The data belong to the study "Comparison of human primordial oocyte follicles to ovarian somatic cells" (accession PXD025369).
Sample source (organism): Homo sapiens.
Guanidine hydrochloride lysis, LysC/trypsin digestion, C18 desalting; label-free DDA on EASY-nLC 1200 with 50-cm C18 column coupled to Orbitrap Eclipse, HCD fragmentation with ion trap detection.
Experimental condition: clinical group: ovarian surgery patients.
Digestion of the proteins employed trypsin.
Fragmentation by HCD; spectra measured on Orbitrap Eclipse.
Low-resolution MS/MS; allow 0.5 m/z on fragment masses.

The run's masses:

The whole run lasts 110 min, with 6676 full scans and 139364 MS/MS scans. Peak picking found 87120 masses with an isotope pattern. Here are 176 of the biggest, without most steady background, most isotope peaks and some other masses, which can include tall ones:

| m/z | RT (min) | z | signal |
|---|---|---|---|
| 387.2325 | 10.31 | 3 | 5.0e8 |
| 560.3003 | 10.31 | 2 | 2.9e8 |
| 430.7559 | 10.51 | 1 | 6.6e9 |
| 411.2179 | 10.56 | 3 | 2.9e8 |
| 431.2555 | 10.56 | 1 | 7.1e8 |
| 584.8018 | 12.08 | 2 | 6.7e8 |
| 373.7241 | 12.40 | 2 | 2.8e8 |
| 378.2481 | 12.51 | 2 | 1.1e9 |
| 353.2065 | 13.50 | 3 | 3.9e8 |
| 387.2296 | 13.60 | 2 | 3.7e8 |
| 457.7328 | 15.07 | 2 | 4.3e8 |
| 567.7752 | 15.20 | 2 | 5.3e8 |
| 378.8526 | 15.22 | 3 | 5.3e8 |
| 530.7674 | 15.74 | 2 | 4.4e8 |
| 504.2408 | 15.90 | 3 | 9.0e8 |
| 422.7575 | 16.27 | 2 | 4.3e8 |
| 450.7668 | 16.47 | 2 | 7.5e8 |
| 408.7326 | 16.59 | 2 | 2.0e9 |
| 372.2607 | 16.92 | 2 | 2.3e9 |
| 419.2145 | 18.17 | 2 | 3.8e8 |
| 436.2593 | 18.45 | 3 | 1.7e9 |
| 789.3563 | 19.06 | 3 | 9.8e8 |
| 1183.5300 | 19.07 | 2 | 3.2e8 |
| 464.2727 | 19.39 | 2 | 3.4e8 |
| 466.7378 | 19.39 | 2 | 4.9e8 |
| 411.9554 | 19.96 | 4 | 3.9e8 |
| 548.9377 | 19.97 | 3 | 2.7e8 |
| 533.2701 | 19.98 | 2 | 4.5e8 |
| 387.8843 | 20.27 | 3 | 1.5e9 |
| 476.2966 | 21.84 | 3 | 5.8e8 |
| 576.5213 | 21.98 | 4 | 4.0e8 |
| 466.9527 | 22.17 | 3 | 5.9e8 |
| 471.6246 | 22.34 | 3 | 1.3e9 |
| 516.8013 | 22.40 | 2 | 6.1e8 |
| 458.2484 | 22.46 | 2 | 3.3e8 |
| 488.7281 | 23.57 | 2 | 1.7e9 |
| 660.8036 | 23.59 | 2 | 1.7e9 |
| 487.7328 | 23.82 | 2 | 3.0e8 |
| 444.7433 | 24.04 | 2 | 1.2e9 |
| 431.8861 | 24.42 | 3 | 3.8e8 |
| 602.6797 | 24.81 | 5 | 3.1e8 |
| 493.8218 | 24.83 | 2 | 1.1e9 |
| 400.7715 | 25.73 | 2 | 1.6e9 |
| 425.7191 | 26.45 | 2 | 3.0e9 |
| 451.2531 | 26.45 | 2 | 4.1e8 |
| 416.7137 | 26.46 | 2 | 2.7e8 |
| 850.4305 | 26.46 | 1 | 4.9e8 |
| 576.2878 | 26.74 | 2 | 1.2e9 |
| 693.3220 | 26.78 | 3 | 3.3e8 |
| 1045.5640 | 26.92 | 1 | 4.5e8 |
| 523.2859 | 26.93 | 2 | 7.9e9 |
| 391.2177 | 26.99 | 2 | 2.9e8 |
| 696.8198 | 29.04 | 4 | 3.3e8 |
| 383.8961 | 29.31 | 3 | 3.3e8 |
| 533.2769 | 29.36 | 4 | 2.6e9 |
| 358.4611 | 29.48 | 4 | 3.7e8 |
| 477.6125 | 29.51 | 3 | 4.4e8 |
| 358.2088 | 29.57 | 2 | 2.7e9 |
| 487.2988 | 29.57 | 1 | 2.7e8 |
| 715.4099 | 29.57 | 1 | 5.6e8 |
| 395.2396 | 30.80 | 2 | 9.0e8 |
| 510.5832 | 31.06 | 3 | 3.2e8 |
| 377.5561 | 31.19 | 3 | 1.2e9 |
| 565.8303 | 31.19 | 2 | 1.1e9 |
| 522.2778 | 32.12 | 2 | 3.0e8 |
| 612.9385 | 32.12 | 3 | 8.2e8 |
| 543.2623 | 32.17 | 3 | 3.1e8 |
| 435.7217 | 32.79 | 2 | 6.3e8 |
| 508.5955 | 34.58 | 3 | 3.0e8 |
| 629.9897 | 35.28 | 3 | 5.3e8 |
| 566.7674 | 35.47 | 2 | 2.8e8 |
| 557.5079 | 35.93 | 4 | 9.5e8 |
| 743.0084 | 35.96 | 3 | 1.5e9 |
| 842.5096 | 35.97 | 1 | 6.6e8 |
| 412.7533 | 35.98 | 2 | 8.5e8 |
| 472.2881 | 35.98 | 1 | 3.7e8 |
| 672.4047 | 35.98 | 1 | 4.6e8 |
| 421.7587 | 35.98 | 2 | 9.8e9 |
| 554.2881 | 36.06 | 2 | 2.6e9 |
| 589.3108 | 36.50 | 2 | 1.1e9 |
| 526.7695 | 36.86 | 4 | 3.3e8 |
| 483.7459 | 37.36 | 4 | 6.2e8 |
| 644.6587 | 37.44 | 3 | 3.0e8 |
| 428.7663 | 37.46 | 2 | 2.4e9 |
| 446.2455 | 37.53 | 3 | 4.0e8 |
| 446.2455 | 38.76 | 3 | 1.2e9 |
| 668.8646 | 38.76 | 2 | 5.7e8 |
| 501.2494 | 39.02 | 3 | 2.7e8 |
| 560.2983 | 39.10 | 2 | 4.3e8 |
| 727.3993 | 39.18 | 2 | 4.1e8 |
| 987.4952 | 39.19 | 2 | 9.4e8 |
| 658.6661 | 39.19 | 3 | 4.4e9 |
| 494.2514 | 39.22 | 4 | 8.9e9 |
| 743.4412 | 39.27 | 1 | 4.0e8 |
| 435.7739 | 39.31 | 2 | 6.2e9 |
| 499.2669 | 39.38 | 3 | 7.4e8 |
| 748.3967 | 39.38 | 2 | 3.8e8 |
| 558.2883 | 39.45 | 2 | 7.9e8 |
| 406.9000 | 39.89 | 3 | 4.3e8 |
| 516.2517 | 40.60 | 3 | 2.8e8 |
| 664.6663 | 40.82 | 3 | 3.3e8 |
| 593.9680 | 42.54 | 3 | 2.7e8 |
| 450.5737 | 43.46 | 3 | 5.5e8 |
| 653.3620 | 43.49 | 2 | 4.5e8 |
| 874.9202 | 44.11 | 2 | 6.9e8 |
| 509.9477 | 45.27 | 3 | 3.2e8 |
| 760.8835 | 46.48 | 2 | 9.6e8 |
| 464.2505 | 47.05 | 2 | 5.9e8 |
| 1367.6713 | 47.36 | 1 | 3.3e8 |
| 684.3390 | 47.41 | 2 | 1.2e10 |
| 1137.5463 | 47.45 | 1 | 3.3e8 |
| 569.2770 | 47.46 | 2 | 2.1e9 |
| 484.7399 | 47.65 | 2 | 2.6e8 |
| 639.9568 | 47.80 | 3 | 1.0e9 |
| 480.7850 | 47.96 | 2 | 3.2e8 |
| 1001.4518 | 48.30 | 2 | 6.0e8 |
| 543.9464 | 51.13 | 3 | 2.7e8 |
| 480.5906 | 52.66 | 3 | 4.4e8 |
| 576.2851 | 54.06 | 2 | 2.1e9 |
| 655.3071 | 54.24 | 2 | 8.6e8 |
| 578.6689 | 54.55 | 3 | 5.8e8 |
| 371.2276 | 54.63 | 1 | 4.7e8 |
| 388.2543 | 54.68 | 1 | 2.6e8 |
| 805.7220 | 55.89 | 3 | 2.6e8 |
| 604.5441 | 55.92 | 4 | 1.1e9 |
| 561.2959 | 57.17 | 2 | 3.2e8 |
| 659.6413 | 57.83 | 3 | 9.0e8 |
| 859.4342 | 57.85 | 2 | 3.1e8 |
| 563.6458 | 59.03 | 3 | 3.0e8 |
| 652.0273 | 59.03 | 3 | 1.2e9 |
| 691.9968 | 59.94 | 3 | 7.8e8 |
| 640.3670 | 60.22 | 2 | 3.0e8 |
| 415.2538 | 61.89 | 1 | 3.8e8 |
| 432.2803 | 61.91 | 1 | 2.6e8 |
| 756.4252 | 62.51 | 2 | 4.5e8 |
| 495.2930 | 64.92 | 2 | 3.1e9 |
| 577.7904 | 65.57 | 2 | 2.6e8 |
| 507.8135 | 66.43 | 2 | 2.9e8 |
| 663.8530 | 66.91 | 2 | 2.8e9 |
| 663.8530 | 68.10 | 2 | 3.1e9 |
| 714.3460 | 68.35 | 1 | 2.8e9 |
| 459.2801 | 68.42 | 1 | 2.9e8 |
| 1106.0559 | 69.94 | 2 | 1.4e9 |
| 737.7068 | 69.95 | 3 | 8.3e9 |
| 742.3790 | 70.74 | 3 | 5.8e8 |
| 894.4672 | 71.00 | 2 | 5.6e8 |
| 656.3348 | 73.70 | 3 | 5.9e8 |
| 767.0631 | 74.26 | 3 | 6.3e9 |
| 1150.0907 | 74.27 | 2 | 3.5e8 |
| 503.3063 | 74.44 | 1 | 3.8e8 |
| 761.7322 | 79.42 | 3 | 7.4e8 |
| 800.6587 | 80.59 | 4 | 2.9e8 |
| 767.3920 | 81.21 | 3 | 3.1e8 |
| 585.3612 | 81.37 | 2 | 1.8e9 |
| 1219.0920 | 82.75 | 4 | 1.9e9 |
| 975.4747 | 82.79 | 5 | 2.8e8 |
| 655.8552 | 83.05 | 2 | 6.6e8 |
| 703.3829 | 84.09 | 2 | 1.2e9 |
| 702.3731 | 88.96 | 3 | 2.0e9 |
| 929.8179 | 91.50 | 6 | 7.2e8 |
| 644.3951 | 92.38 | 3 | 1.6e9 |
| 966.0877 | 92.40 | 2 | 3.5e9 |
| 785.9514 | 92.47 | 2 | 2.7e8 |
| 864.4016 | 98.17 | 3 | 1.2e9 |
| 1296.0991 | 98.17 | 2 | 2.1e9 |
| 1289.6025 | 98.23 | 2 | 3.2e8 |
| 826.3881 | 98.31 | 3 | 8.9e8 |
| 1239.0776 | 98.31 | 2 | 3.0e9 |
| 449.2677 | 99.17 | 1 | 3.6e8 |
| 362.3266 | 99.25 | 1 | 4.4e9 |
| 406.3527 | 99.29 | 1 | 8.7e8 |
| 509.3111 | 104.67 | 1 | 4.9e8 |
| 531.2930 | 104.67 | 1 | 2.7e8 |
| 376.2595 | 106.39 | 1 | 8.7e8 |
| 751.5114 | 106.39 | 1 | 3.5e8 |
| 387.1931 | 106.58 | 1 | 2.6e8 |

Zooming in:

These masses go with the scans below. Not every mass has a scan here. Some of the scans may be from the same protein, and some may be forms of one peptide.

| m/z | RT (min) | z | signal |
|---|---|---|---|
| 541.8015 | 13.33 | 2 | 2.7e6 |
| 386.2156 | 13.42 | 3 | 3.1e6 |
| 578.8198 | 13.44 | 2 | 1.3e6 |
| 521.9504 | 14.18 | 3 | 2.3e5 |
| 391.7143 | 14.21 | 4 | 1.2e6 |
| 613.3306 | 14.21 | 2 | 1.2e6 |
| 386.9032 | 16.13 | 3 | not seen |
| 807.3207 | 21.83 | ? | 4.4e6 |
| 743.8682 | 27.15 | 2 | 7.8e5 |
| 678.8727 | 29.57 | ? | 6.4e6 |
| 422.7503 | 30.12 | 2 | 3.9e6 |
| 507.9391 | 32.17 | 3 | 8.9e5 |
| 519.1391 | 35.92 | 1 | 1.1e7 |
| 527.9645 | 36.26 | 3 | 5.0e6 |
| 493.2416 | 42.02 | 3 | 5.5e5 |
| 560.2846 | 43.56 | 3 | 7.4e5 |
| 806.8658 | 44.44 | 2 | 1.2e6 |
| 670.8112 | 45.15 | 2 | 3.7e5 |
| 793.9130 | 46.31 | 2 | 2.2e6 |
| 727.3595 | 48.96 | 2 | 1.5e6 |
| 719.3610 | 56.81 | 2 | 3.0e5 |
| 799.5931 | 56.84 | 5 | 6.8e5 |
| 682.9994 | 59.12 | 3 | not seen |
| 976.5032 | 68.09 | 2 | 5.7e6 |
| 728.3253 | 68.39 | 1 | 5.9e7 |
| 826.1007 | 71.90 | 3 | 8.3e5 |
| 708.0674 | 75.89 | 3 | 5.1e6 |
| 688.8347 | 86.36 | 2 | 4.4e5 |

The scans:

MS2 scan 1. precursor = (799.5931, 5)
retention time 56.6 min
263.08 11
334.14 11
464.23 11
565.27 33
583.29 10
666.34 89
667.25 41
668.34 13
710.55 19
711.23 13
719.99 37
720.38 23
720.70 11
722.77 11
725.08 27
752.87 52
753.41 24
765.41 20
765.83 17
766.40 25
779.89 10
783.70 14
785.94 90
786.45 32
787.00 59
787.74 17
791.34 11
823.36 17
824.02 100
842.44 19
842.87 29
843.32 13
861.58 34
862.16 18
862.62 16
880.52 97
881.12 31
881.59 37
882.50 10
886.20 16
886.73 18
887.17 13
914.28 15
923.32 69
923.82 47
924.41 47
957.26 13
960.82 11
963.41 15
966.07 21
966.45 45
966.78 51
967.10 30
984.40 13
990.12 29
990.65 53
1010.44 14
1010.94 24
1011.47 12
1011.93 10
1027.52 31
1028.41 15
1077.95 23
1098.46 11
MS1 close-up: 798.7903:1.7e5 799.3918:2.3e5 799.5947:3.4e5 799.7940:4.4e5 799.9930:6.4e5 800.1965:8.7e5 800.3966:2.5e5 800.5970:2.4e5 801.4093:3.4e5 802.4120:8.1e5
Best candidate: TFRTERPVNSAALSPNYDHVVLGGGQEAM[Oxidation]DVTTTSTR
Confidence: 0.99
Could also be: n/a
Source protein: Eukaryotic translation initiation factor 3 subunit I (EIF3I, Q13347)
Interpreted peaks:
y4 464.23
y5 565.27
y6 666.34
y7 765.41
y8 880.52
y9 1027.52
y10 1098.46
b6 791.34
b18++ 1010.94
b19+++ 719.99
b20+++ 752.87
b21+++ 785.94
b24+++ 861.58
b26+++ 923.32
b27+++ 966.45
b28+++ 990.12
y6 isotope 667.25
y9 isotope 1028.41

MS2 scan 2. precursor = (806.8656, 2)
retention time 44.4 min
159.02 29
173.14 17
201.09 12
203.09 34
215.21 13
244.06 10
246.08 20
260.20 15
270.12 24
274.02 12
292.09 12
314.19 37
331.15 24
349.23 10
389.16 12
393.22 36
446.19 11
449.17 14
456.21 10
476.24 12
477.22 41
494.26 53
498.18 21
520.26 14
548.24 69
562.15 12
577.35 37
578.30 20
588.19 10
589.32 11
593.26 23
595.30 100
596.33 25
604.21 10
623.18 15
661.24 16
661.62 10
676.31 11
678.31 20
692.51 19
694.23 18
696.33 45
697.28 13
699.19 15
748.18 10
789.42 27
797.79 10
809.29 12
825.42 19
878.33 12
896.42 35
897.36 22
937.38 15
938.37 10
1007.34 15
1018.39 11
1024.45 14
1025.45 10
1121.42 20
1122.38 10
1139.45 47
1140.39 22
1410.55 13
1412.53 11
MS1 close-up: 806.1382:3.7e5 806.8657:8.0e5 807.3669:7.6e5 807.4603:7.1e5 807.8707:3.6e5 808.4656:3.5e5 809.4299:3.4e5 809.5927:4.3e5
Best candidate: LSSWDQAETPGHTPS
Confidence: 0.99
Could also be: n/a
Source protein: Splicing factor 3B subunit 1 (SF3B1, O75533)
Interpreted peaks:
y2 203.09
y5 498.18
y6 595.30
y7 696.33
y8 825.42
y9 896.42
y10 1024.45
y11 1139.45
y13 1412.53
b2 201.09
b5 589.32
b9 1018.39
b13 1410.55
y7-H2O 678.31
b3-H2O 270.12
b4-H2O 456.21
a2 173.14
a3 260.20
a4 446.19
precursor-H2O++ 797.79
imm. W 159.02
y6 isotope 596.33
y7 isotope 697.28
y9 isotope 897.36
y10 isotope 1025.45
y11 isotope 1140.39

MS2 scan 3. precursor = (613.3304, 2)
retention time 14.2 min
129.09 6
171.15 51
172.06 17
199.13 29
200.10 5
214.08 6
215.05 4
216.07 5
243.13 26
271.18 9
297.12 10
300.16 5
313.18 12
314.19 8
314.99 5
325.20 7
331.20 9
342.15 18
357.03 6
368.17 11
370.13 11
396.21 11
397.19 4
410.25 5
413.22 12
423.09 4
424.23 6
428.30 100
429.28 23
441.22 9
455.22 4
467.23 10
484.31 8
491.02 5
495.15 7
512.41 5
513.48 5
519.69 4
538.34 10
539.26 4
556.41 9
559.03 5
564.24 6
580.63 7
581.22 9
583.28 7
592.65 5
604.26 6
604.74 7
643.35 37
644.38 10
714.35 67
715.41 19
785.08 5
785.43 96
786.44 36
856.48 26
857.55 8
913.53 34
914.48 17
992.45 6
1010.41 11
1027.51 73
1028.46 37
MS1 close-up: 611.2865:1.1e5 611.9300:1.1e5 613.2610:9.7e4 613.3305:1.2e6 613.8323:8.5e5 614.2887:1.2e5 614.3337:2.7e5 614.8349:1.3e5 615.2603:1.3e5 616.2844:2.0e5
Best candidate: VVNGAAASQPPSK
Confidence: 0.99
Could also be: n/a
Source protein: Splicing factor 3B subunit 1 (SF3B1, O75533)
Interpreted peaks:
y3 331.20
y4 428.30
y5 556.41
y6 643.35
y7 714.35
y8 785.43
y9 856.48
y10 913.53
y11 1027.51
b2 199.13
b3 313.18
b4 370.13
b5 441.22
b6 512.41
b7 583.28
b11 992.45
y1-H2O 129.09
y2-H2O 216.07
y4-H2O 410.25
y5-H2O 538.34
y11-NH3 1010.41
b5-NH3 424.23
a2 171.15
a4 342.15
a5 413.22
a6 484.31
y4 isotope 429.28
y6 isotope 644.38
y7 isotope 715.41
y8 isotope 786.44
y9 isotope 857.55
y10 isotope 914.48
y11 isotope 1028.46

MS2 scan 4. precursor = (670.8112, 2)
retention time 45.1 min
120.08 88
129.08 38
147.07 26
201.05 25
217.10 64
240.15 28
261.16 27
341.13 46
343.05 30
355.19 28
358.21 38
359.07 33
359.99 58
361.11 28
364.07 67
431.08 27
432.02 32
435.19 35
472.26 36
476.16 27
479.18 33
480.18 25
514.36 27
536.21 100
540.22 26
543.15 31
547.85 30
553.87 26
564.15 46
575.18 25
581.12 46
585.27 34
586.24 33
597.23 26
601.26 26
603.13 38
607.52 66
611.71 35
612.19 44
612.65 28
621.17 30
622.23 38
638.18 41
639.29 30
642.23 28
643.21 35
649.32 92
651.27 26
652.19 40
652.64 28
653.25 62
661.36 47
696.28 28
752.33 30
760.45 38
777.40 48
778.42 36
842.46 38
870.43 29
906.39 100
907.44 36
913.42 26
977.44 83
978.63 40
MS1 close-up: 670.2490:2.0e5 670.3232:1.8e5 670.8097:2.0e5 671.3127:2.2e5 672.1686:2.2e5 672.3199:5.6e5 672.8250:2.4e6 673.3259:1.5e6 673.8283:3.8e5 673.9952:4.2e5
Best candidate: TDFAEQLGAM[Oxidation]NK
Confidence: 0.99
Could also be: n/a
Source protein: Nesprin-1 (SYNE1, Q8NF91)
Interpreted peaks:
y1 147.07
y2 261.16
y4 479.18
y5 536.21
y6 649.32
y7 777.40
y8 906.39
y9 977.44
b2 217.10
b3 364.07
b4 435.19
b5 564.15
y1-H2O 129.08
y10-H2O++ 553.87
imm. F 120.08
y8 isotope 907.44
y9 isotope 978.63

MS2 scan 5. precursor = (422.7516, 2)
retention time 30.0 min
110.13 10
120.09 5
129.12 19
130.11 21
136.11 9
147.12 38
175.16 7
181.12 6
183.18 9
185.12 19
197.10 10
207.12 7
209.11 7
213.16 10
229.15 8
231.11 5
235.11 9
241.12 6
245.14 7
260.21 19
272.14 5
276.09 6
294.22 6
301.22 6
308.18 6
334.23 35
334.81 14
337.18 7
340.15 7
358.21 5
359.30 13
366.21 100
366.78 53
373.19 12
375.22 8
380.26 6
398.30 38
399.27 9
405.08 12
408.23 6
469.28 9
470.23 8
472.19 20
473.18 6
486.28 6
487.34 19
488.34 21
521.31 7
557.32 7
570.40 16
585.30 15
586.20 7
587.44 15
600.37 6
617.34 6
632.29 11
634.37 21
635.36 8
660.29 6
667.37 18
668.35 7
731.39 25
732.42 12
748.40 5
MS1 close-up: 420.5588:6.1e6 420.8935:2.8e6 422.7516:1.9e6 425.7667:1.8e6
Best candidate: LPM[Oxidation]GAVIK
Confidence: 0.90
Could also be: n/a
Interpreted peaks:
y1 147.12
y2 260.21
y3 359.30
y5 487.34
y6 634.37
y7 731.39
y7++ 366.21
b3 358.21
b5 486.28
b6 585.30
y1-H2O 129.12
y1-NH3 130.11
y6-NH3 617.34
b3-H2O 340.15
a2 183.18
a6 557.32
b6 isotope 586.20
y6 isotope 635.36
y7 isotope 732.42

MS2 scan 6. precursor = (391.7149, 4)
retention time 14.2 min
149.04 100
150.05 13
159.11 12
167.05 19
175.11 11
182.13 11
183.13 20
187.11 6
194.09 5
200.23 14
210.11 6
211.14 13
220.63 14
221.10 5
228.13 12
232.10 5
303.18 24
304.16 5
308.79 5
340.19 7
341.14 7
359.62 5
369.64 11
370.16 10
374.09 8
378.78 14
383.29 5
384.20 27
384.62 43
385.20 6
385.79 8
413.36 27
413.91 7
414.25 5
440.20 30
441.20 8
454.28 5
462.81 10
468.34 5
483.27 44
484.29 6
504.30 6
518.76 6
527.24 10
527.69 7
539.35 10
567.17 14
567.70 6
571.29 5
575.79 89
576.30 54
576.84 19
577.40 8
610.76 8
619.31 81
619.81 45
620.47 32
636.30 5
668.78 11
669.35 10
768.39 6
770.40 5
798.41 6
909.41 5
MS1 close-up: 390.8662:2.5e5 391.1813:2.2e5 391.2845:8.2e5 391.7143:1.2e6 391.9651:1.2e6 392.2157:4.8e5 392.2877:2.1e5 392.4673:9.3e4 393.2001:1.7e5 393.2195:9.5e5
Best candidate: VQVSPERTQVHAGR
Confidence: 0.99
Could also be: n/a
Source protein: Basement membrane-specific heparan sulfate proteoglycan core protein (HSPG2, P98160)
Interpreted peaks:
y1 175.11
y2 232.10
y3 303.18
y4 440.20
y4++ 220.63
y5 539.35
y7 768.39
y7++ 384.62
y8++ 462.81
y9++ 527.24
y10++ 575.79
y11++ 619.31
y11+++ 413.36
y12++ 668.78
b2 228.13
b2-H2O 210.11
b2-NH3 211.14
a2 200.23
y4 isotope 441.20

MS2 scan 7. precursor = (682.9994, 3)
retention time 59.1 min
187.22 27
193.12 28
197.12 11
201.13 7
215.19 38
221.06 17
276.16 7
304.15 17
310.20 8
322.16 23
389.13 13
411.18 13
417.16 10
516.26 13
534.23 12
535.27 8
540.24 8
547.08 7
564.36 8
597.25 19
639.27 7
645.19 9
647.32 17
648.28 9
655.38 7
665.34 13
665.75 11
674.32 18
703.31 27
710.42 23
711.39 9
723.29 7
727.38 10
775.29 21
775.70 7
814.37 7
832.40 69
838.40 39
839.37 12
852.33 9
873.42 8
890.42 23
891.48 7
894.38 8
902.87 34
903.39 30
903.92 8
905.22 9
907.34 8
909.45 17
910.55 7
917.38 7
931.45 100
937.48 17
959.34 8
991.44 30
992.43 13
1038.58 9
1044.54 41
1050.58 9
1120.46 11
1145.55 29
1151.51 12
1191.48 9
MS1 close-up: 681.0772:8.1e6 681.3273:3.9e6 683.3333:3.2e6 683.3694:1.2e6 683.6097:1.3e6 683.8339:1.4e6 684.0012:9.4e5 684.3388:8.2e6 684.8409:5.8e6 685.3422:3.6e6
Best candidate: ELTDRLQAETDQLEEEK
Confidence: 0.99
Could also be: n/a
Source protein: Protein FosB (FOSB, P53539)
Interpreted peaks:
y2 276.16
y4 534.23
y5 647.32
y6 775.29
y7 890.42
y8 991.44
y9 1120.46
y10 1191.48
y14++ 852.33
y15++ 902.87
y16++ 959.34
y4-H2O 516.26
y7-NH3 873.42
b5-H2O 597.25
b6-H2O 710.42
b7-H2O 838.40
b8-H2O 909.45
a2 215.19
y5 isotope 648.28
b7-H2O isotope 839.37
y7 isotope 891.48
b8-H2O isotope 910.55
y8 isotope 992.43

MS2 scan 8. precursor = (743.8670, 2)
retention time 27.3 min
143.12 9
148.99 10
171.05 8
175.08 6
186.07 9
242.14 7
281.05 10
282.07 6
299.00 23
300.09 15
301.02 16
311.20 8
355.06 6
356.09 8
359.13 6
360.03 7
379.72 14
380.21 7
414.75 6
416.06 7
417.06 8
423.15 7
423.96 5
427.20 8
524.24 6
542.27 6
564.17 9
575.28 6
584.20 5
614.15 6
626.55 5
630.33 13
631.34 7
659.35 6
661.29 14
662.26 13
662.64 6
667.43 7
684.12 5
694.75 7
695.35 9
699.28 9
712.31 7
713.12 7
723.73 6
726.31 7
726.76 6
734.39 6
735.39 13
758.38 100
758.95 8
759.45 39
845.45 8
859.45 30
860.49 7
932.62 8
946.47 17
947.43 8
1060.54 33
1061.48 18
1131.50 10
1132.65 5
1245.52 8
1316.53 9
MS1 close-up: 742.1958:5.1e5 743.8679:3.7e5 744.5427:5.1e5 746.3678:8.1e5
Best candidate: AVANANSTPPPYER
Confidence: 0.99
Could also be: n/a
Source protein: RNA-binding protein 14 (RBM14, Q96PK6)
Interpreted peaks:
y1 175.08
y4 564.17
y5 661.29
y6 758.38
y7 859.45
y8 946.47
y9 1060.54
y10 1131.50
y11 1245.52
y12 1316.53
b2 171.05
b3 242.14
b4 356.09
b5 427.20
y13-H2O++ 699.28
b6-NH3 524.24
b8-NH3 712.31
a2 143.12
y7 isotope 860.49
y8 isotope 947.43
y9 isotope 1061.48
y10 isotope 1132.65

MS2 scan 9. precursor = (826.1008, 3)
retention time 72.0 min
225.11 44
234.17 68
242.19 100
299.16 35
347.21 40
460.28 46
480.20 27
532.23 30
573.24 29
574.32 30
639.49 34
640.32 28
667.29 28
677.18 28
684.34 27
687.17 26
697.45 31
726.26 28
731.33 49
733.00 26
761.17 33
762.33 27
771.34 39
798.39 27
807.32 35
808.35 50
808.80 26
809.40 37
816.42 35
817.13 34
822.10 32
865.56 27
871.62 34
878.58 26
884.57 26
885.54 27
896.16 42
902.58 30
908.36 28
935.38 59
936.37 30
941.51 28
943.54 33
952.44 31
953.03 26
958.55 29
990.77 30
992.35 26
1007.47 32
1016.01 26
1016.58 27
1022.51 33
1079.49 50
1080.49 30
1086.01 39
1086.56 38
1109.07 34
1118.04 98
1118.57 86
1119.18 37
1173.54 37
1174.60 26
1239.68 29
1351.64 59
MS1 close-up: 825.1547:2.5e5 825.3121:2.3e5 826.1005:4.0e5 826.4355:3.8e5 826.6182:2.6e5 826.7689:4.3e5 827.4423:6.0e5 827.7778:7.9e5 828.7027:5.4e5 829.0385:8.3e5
Best candidate: LQGFQLTHSLGGGTGSGM[Oxidation]GTLLISK
Confidence: 0.50
Could also be: LQGFQLTHSLGGGTGSGM[Oxidation]GTLLLSK, 0.50
Source protein: Tubulin beta chain (TUBB, P07437) (or a close relative)
Interpreted peaks (top candidate):
y2 234.17
y3 347.21
y4 460.28
y5 573.24
y7 731.33
y8 878.58
y9 935.38
y10 1022.51
y11 1079.49
y15 1351.64
y16++ 733.00
y21++ 1016.01
y23++ 1118.04
b2 242.19
b3 299.16
b5 574.32
b6 687.17
b12 1239.68
b16++ 771.34
y15-H2O++ 667.29
b8-NH3 908.36
b20++ or y20++ 952.44
y9 isotope 936.37
y11 isotope 1080.49

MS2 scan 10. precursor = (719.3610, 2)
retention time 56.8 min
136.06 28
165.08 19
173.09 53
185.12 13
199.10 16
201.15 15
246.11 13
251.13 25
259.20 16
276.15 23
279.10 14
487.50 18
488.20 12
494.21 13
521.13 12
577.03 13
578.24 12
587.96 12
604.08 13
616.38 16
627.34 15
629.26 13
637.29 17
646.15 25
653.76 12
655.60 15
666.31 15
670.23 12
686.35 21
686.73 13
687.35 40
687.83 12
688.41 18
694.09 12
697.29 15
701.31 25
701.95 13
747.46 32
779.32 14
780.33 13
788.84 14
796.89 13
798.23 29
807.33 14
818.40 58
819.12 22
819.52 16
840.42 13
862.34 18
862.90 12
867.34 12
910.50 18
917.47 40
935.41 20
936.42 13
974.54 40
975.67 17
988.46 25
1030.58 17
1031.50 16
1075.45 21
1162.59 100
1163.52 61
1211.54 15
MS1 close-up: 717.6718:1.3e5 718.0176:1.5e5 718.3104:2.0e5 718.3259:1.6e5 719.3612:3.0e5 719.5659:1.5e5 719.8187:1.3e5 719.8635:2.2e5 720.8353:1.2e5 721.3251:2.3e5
Best candidate: FQSSAVMALQEAR
Confidence: 0.99
Could also be: n/a
Source protein: Histone H3-7 (H3-7, Q5TEC6)
Interpreted peaks:
y2 246.11
y5 616.38
y6 687.35
y7 818.40
y8 917.47
y9 988.46
y10 1075.45
y11 1162.59
b2 276.15
b5 521.13
b9 935.41
b9 isotope 936.42
y11 isotope 1163.52

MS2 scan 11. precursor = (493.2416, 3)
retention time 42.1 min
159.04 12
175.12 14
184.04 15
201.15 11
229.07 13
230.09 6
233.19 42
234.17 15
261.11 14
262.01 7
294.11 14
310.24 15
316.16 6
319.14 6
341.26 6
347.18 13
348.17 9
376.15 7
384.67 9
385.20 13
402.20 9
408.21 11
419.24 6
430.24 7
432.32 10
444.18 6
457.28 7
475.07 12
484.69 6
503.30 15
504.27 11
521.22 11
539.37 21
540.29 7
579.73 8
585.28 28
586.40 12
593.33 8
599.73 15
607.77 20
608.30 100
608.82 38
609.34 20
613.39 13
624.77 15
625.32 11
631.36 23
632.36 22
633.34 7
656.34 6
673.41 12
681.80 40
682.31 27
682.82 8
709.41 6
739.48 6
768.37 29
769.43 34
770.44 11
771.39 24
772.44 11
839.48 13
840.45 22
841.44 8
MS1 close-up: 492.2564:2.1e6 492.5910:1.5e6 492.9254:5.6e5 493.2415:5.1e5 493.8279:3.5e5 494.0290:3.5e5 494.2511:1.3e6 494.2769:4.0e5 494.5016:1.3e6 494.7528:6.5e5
Best candidate: RAIEDADWIM[Oxidation]NK
Confidence: 0.90
Could also be: n/a
Source protein: LYR motif-containing protein 9 (LYRM9, A8MSI8)
Interpreted peaks:
y2 261.11
y3 408.21
y4 521.22
b3 341.26
b5 585.28
b6 656.34
b7 771.39
y4-H2O 503.30
imm. W 159.04
b5 isotope 586.40
b7 isotope 772.44

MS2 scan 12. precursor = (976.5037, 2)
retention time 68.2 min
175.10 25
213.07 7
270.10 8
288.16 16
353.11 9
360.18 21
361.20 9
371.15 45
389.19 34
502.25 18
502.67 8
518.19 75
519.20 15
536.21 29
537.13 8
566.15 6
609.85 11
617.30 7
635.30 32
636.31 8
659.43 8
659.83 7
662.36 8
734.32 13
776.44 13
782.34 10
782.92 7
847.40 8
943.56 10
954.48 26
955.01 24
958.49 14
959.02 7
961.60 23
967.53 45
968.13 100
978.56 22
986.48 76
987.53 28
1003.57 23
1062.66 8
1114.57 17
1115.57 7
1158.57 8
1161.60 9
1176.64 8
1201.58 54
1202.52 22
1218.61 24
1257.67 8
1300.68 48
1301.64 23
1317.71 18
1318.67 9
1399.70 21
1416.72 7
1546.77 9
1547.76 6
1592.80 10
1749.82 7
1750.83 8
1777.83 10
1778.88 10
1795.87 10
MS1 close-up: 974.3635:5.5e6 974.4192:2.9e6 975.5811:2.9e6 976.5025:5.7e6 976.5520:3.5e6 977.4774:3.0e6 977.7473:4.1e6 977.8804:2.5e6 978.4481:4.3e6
Best candidate: [Acetyl]-STGTFVVSQPLNYRGGAR
Confidence: 0.99
Could also be: n/a
Source protein: 4-trimethylaminobutyraldehyde dehydrogenase (ALDH9A1, P49189)
Interpreted peaks:
y1 175.10
y4 360.18
y9 1003.57
y9++ 502.25
y10++ 566.15
y11 1218.61
y11++ 609.85
y12 1317.71
y12++ 659.43
y13 1416.72
y14++ 782.34
b3 288.16
b4 389.19
b5 536.21
b6 635.30
b7 734.32
b14 1592.80
b17 1777.83
y6-NH3 662.36
y7-NH3 776.44
y9-NH3 986.48
y10-NH3 1114.57
y11-NH3 1201.58
y12-NH3 1300.68
y13-NH3 1399.70
y14-NH3 1546.77
b2-H2O 213.07
b3-H2O 270.10
b4-H2O 371.15
b5-H2O 518.19
b6-H2O 617.30
a17 1749.82
precursor-H2O++ 967.53
b5-H2O isotope 519.20
b5 isotope 537.13
b6 isotope 636.31
y9-NH3 isotope 987.53
y10-NH3 isotope 1115.57
y11-NH3 isotope 1202.52
y12-NH3 isotope 1301.64
y12 isotope 1318.67
y14-NH3 isotope 1547.76
b17 isotope 1778.88

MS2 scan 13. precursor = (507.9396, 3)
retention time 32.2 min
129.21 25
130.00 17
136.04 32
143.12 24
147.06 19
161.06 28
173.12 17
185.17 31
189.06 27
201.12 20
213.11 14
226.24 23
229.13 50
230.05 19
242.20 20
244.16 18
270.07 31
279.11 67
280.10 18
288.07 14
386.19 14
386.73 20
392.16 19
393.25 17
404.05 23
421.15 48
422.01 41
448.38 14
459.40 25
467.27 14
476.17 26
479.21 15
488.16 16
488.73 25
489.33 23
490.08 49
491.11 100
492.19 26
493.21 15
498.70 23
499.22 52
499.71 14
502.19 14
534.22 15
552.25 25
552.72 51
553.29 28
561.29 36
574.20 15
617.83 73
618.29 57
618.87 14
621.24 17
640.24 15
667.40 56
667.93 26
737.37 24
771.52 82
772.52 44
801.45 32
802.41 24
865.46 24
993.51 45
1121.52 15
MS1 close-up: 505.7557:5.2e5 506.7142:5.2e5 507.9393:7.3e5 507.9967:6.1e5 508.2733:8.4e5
Best candidate: STVLQQQYN[Deamidated]RVGK
Confidence: 0.98
Could also be: n/a
Source protein: Talin-1 (TLN1, Q9Y490)
Interpreted peaks:
y1 147.06
y4 459.40
y5 574.20
y6 737.37
y7 865.46
y8 993.51
y9 1121.52
y9++ 561.29
y10++ 617.83
y11++ 667.40
y12+++ 479.21
b2 189.06
b3 288.07
b3-H2O 270.07
a2 161.06
precursor-H2O+++ 502.19
imm. Y 136.04

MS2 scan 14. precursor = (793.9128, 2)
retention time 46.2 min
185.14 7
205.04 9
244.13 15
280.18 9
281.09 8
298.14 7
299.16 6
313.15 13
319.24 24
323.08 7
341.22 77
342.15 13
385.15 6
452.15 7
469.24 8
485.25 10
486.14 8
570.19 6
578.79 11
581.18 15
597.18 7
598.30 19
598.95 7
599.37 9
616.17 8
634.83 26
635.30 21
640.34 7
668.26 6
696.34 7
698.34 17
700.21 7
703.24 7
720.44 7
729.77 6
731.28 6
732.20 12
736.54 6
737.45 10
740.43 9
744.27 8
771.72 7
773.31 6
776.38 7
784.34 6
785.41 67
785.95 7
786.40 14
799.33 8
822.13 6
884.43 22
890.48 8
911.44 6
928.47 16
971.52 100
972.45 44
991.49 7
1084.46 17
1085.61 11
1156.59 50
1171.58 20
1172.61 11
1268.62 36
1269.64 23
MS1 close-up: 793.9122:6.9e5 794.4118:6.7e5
Best candidate: FGNPSISVSTQQPPK
Confidence: 0.99
Could also be: n/a
Source protein: Lipoma-preferred partner (LPP, Q93052)
Interpreted peaks:
y2 244.13
y3 341.22
y4 469.24
y5 597.18
y6 698.34
y7 785.41
y8 884.43
y9 971.52
y10 1084.46
y11 1171.58
y12 1268.62
y12++ 634.83
y14++ 720.44
b2 205.04
b3 319.24
b6 616.17
b7 703.24
y3-H2O 323.08
y4-NH3 452.15
b5-H2O 485.25
b6-H2O 598.30
b8-H2O 784.34
y9 isotope 972.45
y10 isotope 1085.61
y11 isotope 1172.61
y12 isotope 1269.64

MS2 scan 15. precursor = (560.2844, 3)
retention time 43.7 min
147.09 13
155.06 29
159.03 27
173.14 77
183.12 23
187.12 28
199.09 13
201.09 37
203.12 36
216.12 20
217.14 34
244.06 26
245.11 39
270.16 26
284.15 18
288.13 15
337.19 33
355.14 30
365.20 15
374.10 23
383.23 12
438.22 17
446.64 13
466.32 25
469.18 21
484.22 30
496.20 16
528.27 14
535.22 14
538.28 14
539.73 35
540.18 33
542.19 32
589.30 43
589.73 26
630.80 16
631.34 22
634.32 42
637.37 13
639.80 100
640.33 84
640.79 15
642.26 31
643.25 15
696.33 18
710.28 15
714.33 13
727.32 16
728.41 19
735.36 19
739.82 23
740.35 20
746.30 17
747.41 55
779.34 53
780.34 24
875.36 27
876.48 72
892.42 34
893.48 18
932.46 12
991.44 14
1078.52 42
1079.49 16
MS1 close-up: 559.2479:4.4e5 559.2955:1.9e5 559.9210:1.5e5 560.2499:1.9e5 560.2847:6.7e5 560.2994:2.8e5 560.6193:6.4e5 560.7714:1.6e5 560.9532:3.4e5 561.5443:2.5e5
Best candidate: EASITVSVLHGTHSGPS
Confidence: 0.99
Could also be: n/a
Source protein: Basement membrane-specific heparan sulfate proteoglycan core protein (HSPG2, P98160)
Interpreted peaks:
y2 203.12
y5 484.22
y7 642.26
y8 779.34
y9 892.42
y9++ 446.64
y10 991.44
y10++ 496.20
y11 1078.52
y11++ 539.73
y12++ 589.30
y13++ 639.80
y14++ 696.33
y15++ 739.82
b2 201.09
b3 288.13
b14++ 710.28
y13-H2O++ 630.80
b2-H2O 183.12
b3-H2O 270.16
b4-H2O 383.23
a2 173.14
y7 isotope 643.25
y8 isotope 780.34
y9 isotope 893.48
y11 isotope 1079.49

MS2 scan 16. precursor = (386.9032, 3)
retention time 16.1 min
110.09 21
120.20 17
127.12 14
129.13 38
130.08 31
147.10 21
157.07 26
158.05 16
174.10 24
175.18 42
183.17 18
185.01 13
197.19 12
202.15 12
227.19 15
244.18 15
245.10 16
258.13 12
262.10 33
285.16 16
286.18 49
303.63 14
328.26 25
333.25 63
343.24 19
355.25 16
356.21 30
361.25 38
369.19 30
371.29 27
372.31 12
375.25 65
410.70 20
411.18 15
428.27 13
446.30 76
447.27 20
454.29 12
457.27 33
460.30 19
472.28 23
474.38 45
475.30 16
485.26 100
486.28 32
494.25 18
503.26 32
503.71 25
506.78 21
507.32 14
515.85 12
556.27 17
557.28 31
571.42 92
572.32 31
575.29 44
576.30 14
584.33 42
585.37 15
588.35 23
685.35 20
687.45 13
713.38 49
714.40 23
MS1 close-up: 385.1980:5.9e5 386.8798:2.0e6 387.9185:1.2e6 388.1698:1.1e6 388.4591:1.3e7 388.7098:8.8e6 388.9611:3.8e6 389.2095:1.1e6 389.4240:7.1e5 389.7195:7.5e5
Best candidate: RTITVGRLDK
Confidence: 0.99
Could also be: n/a
Source protein: Splicing factor, arginine/serine-rich 19 (SCAF1, Q9H7N4)
Interpreted peaks:
y1 147.10
y2 262.10
y3 375.25
y5 588.35
y6 687.45
b2 258.13
b3 371.29
b4 472.28
b5 571.42
b5++ 286.18
b9++ 506.78
y2-H2O 244.18
y2-NH3 245.10
b4-H2O 454.29
a3 343.24
a1 or y1-H2O 129.13
b5 isotope 572.32

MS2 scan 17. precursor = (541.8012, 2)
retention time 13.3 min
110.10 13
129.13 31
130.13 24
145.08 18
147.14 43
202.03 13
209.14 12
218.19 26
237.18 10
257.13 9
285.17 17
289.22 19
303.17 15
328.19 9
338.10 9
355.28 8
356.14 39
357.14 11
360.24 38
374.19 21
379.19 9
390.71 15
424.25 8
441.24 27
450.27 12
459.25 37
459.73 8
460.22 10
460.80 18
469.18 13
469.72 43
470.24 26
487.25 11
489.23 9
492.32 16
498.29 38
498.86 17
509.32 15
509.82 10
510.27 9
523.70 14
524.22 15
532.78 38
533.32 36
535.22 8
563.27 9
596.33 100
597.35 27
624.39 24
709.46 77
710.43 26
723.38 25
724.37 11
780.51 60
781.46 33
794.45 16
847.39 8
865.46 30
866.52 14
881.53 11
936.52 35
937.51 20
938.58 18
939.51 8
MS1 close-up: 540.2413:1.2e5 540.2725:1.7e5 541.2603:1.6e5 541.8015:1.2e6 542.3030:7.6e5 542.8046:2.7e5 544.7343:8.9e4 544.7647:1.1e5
Best candidate: SGGTALHVAAAK
Confidence: 0.99
Could also be: n/a
Source protein: Protein phosphatase 1 regulatory subunit 12A (PPP1R12A, O14974)
Interpreted peaks:
y1 147.14
y2 218.19
y3 289.22
y4 360.24
y5 459.25
y6 596.33
y7 709.46
y7++ 355.28
y8 780.51
y9 881.53
y10 938.58
y10++ 469.72
y11++ 498.29
b2 145.08
b3 202.03
b4 303.17
b5 374.19
b6 487.25
b7 624.39
b8 723.38
b9 794.45
b10 865.46
b11 936.52
y1-H2O 129.13
b4-H2O 285.17
b5-H2O 356.14
b10-H2O 847.39
y9++ or y5-H2O 441.24
precursor-H2O++ 532.78
imm. H 110.10
b5-H2O isotope 357.14
y6 isotope 597.35
y7 isotope 710.43
b8 isotope 724.37
y8 isotope 781.46
b10 isotope 866.52
b11 isotope 937.51
y10 isotope 939.51

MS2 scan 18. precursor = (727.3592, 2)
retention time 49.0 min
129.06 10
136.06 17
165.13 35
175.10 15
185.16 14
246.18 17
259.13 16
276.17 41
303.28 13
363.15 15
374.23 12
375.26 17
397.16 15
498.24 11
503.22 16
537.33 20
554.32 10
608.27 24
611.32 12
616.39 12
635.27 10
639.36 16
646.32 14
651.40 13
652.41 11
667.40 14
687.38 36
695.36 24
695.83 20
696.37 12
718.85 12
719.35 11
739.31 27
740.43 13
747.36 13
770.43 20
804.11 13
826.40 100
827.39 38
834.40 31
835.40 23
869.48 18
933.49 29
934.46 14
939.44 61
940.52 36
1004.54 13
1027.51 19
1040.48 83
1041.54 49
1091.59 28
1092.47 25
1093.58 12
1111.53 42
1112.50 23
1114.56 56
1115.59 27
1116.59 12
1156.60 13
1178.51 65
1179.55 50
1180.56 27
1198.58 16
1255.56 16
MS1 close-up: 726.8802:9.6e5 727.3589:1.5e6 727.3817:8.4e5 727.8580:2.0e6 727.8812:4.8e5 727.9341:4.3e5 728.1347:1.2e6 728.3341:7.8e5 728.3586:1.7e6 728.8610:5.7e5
Compared with scan 10, this peptide measures about 16.00 Da heavier. Shared peaks include scan 10's b2, y2, y5 and y6. Moved by the same mass: scan 10's y7 to 834.40, y8 to 933.49, y9 to 1004.54, y10 to 1091.59, y11 to 1178.51.
Best candidate: FQSSAVM[Oxidation]ALQEAR
Confidence: 0.99
Could also be: n/a
Source protein: Histone H3-7 (H3-7, Q5TEC6)
Interpreted peaks:
y1 175.10
y2 246.18
y3 375.26
y5 616.39
y6 687.38
y7 834.40
y8 933.49
y9 1004.54
y10 1091.59
y11 1178.51
b2 276.17
b3 363.15
b2-NH3 259.13
a7 739.31
y4 or b5-H2O 503.22
y11 isotope 1179.55

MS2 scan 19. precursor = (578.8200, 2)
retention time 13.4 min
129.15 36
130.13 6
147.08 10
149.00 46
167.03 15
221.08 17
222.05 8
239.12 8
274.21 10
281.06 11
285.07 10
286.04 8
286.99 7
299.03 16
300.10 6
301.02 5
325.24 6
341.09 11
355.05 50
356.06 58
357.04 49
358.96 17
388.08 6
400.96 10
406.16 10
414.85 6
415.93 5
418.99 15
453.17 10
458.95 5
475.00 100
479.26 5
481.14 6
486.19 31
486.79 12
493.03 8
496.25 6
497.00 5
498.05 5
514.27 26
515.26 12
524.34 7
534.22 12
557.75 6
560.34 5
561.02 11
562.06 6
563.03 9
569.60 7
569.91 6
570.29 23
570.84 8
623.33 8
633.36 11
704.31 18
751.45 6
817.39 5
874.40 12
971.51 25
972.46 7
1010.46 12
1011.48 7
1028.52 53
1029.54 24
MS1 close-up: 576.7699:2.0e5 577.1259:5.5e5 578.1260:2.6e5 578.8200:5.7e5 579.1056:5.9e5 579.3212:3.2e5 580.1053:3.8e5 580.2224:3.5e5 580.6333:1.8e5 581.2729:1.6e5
Best candidate: KGPGLAVQSGDK
Confidence: 0.99
Could also be: n/a
Source protein: RNA-binding protein 14 (RBM14, Q96PK6)
Interpreted peaks:
y1 147.08
y4 406.16
y5 534.22
y6 633.36
y7 704.31
y8 817.39
y9 874.40
y10 971.51
y10++ 486.19
y11 1028.52
b5 453.17
b6 524.34
b7 623.33
b8 751.45
b11 1010.46
y1-H2O 129.15
y4-H2O 388.08
a6 496.25
precursor-H2O++ 569.91
y10 isotope 972.46
y11 isotope 1029.54

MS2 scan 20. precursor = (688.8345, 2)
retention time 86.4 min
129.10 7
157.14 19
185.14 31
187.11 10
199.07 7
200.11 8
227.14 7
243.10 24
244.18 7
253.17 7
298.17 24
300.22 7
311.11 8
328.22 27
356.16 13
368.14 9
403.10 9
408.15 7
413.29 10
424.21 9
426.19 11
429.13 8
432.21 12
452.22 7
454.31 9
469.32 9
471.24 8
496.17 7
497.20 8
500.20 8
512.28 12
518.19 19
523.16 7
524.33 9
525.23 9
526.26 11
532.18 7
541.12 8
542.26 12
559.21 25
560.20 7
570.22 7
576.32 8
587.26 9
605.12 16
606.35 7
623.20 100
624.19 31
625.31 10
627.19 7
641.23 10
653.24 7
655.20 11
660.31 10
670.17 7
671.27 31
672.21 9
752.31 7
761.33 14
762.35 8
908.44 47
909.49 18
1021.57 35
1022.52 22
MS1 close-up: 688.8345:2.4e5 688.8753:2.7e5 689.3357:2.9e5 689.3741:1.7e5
Best candidate: AILVDLEPGTM[Oxidation]DS
Confidence: 0.98
Could also be: n/a
Source protein: Tubulin beta chain (TUBB, P07437) (or a close relative)
Interpreted peaks:
y3 368.14
y5 526.26
y6 623.20
y7 752.31
b2 185.14
b3 298.17
b5 512.28
b9 908.44
a2 157.14
y6 isotope 624.19
b9 isotope 909.49

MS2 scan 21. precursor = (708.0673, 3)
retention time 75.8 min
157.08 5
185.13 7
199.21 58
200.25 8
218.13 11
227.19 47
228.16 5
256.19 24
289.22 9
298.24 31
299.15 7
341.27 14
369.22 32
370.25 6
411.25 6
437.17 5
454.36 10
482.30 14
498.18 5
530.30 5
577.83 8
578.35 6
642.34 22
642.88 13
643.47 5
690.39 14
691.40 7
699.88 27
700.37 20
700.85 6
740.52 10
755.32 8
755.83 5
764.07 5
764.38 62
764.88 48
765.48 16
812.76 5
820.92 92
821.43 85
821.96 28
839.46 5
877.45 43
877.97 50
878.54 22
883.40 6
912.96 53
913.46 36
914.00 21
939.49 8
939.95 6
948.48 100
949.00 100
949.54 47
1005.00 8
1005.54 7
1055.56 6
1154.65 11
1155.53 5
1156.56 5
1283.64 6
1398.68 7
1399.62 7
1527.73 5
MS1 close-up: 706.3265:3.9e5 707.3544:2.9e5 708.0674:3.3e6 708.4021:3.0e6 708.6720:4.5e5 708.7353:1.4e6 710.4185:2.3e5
Best candidate: LLAALLEDEGGSGRPLLQAAK
Confidence: 0.99
Could also be: n/a
Source protein: Talin-1 (TLN1, Q9Y490)
Interpreted peaks:
y2 218.13
y3 289.22
y5 530.30
y12 1154.65
y12++ 577.83
y13 1283.64
y13++ 642.34
y14 1398.68
y14++ 699.88
y15 1527.73
y15++ 764.38
y16++ 820.92
y17++ 877.97
y18++ 912.96
y19++ 948.48
y20++ 1005.00
b2 227.19
b3 298.24
b4 369.22
b5 482.30
b8 839.46
y15-H2O++ 755.32
y19-H2O++ 939.49
a2 199.21
a4 341.27
a5 454.36
y7 or b15++ 740.52
b4 isotope 370.25
y12 isotope 1155.53
y14 isotope 1399.62

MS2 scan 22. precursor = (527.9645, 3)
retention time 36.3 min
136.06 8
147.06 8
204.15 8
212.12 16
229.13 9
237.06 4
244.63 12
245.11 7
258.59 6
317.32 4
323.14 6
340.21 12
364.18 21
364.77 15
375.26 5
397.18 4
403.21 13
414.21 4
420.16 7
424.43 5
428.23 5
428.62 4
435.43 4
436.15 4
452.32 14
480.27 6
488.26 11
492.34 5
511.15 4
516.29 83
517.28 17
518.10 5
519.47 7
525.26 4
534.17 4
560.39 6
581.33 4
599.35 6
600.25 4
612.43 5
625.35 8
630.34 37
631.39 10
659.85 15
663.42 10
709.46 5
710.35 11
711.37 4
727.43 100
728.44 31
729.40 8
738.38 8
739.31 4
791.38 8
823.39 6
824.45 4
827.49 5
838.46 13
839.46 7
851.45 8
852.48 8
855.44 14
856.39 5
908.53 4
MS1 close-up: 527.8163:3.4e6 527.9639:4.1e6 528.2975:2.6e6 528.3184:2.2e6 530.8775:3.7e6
Best candidate: RM[Oxidation]VIPNQPPLTATK
Confidence: 0.99
Could also be: n/a
Source protein: Lipoma-preferred partner (LPP, Q93052)
Interpreted peaks:
y1 147.06
y4 420.16
y6 630.34
b3 403.21
b4 516.29
y6-H2O 612.43
a3 375.26
a4 488.26
y7++ or b6++ 364.18
y7 or b6 727.43
y8-NH3 or b7-NH3 838.46
y8 or b7 855.44
b4 isotope 517.28
y6 isotope 631.39

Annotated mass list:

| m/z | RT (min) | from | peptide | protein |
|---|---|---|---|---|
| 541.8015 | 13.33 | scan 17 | SGGTALHVAAAK | PPP1R12A |
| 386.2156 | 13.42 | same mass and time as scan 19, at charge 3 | KGPGLAVQSGDK | RBM14 |
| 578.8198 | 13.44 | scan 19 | KGPGLAVQSGDK | RBM14 |
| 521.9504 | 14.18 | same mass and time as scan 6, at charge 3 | VQVSPERTQVHAGR | HSPG2 |
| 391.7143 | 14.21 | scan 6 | VQVSPERTQVHAGR | HSPG2 |
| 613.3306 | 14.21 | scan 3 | VVNGAAASQPPSK | SF3B1 |
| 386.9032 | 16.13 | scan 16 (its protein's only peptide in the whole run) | RTITVGRLDK | SCAF1 (rests on one peptide) |
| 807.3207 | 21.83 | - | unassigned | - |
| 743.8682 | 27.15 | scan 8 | AVANANSTPPPYER | RBM14 |
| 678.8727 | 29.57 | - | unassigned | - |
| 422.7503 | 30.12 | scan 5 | LPM[Oxidation]GAVIK | - |
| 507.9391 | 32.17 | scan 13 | STVLQQQYN[Deamidated]RVGK | TLN1 |
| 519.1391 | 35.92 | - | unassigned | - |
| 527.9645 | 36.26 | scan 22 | RM[Oxidation]VIPNQPPLTATK | LPP |
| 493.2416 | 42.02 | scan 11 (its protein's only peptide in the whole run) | RAIEDADWIM[Oxidation]NK | LYRM9 (rests on one peptide) |
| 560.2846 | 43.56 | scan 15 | EASITVSVLHGTHSGPS | HSPG2 |
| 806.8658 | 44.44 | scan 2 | LSSWDQAETPGHTPS | SF3B1 |
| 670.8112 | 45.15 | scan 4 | TDFAEQLGAM[Oxidation]NK | SYNE1 |
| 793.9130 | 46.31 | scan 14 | FGNPSISVSTQQPPK | LPP |
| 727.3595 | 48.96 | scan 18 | FQSSAVM[Oxidation]ALQEAR | H3-7 |
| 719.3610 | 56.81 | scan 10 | FQSSAVMALQEAR | H3-7 |
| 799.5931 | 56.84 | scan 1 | TFRTERPVNSAALSPNYDHVVLGGGQEAM[Oxidation]DVTTTSTR | EIF3I |
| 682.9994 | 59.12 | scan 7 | ELTDRLQAETDQLEEEK | FOSB |
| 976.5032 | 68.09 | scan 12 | [Acetyl]-STGTFVVSQPLNYRGGAR | ALDH9A1 |
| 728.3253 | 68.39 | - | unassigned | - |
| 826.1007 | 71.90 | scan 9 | LQGFQLTHSLGGGTGSGM[Oxidation]GTLLISK (I or L uncertain) | TUBB (or a close relative) |
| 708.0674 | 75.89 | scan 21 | LLAALLEDEGGSGRPLLQAAK | TLN1 |
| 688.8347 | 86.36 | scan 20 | AILVDLEPGTM[Oxidation]DS | TUBB (or a close relative) |

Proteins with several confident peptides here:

- Scans 2 and 3: 2 peptides of Splicing factor 3B subunit 1 (SF3B1, O75533). These scans cover residues 183-195 and 215-229 of its 1304 residues.
- Scans 6 and 15: 2 peptides of Basement membrane-specific heparan sulfate proteoglycan core protein (HSPG2, P98160). These scans cover residues 1958-1971 and 2127-2143 of its 4391 residues.
- Scans 8 and 19: 2 peptides of RNA-binding protein 14 (RBM14, Q96PK6). These scans cover residues 153-164 and 565-578 of its 669 residues.
- Scans 9 and 20: 2 peptides of Tubulin beta chain (TUBB, P07437). These scans cover residues 63-75 and 130-154 of its 444 residues. Each could also come from a close relative.
- Scans 13 and 21: 2 peptides of Talin-1 (TLN1, Q9Y490). These scans cover residues 429-441 and 593-613 of its 2541 residues.
- Scans 14 and 22: 2 peptides of Lipoma-preferred partner (LPP, Q93052). These scans cover residues 29-43 and 163-176 of its 612 residues.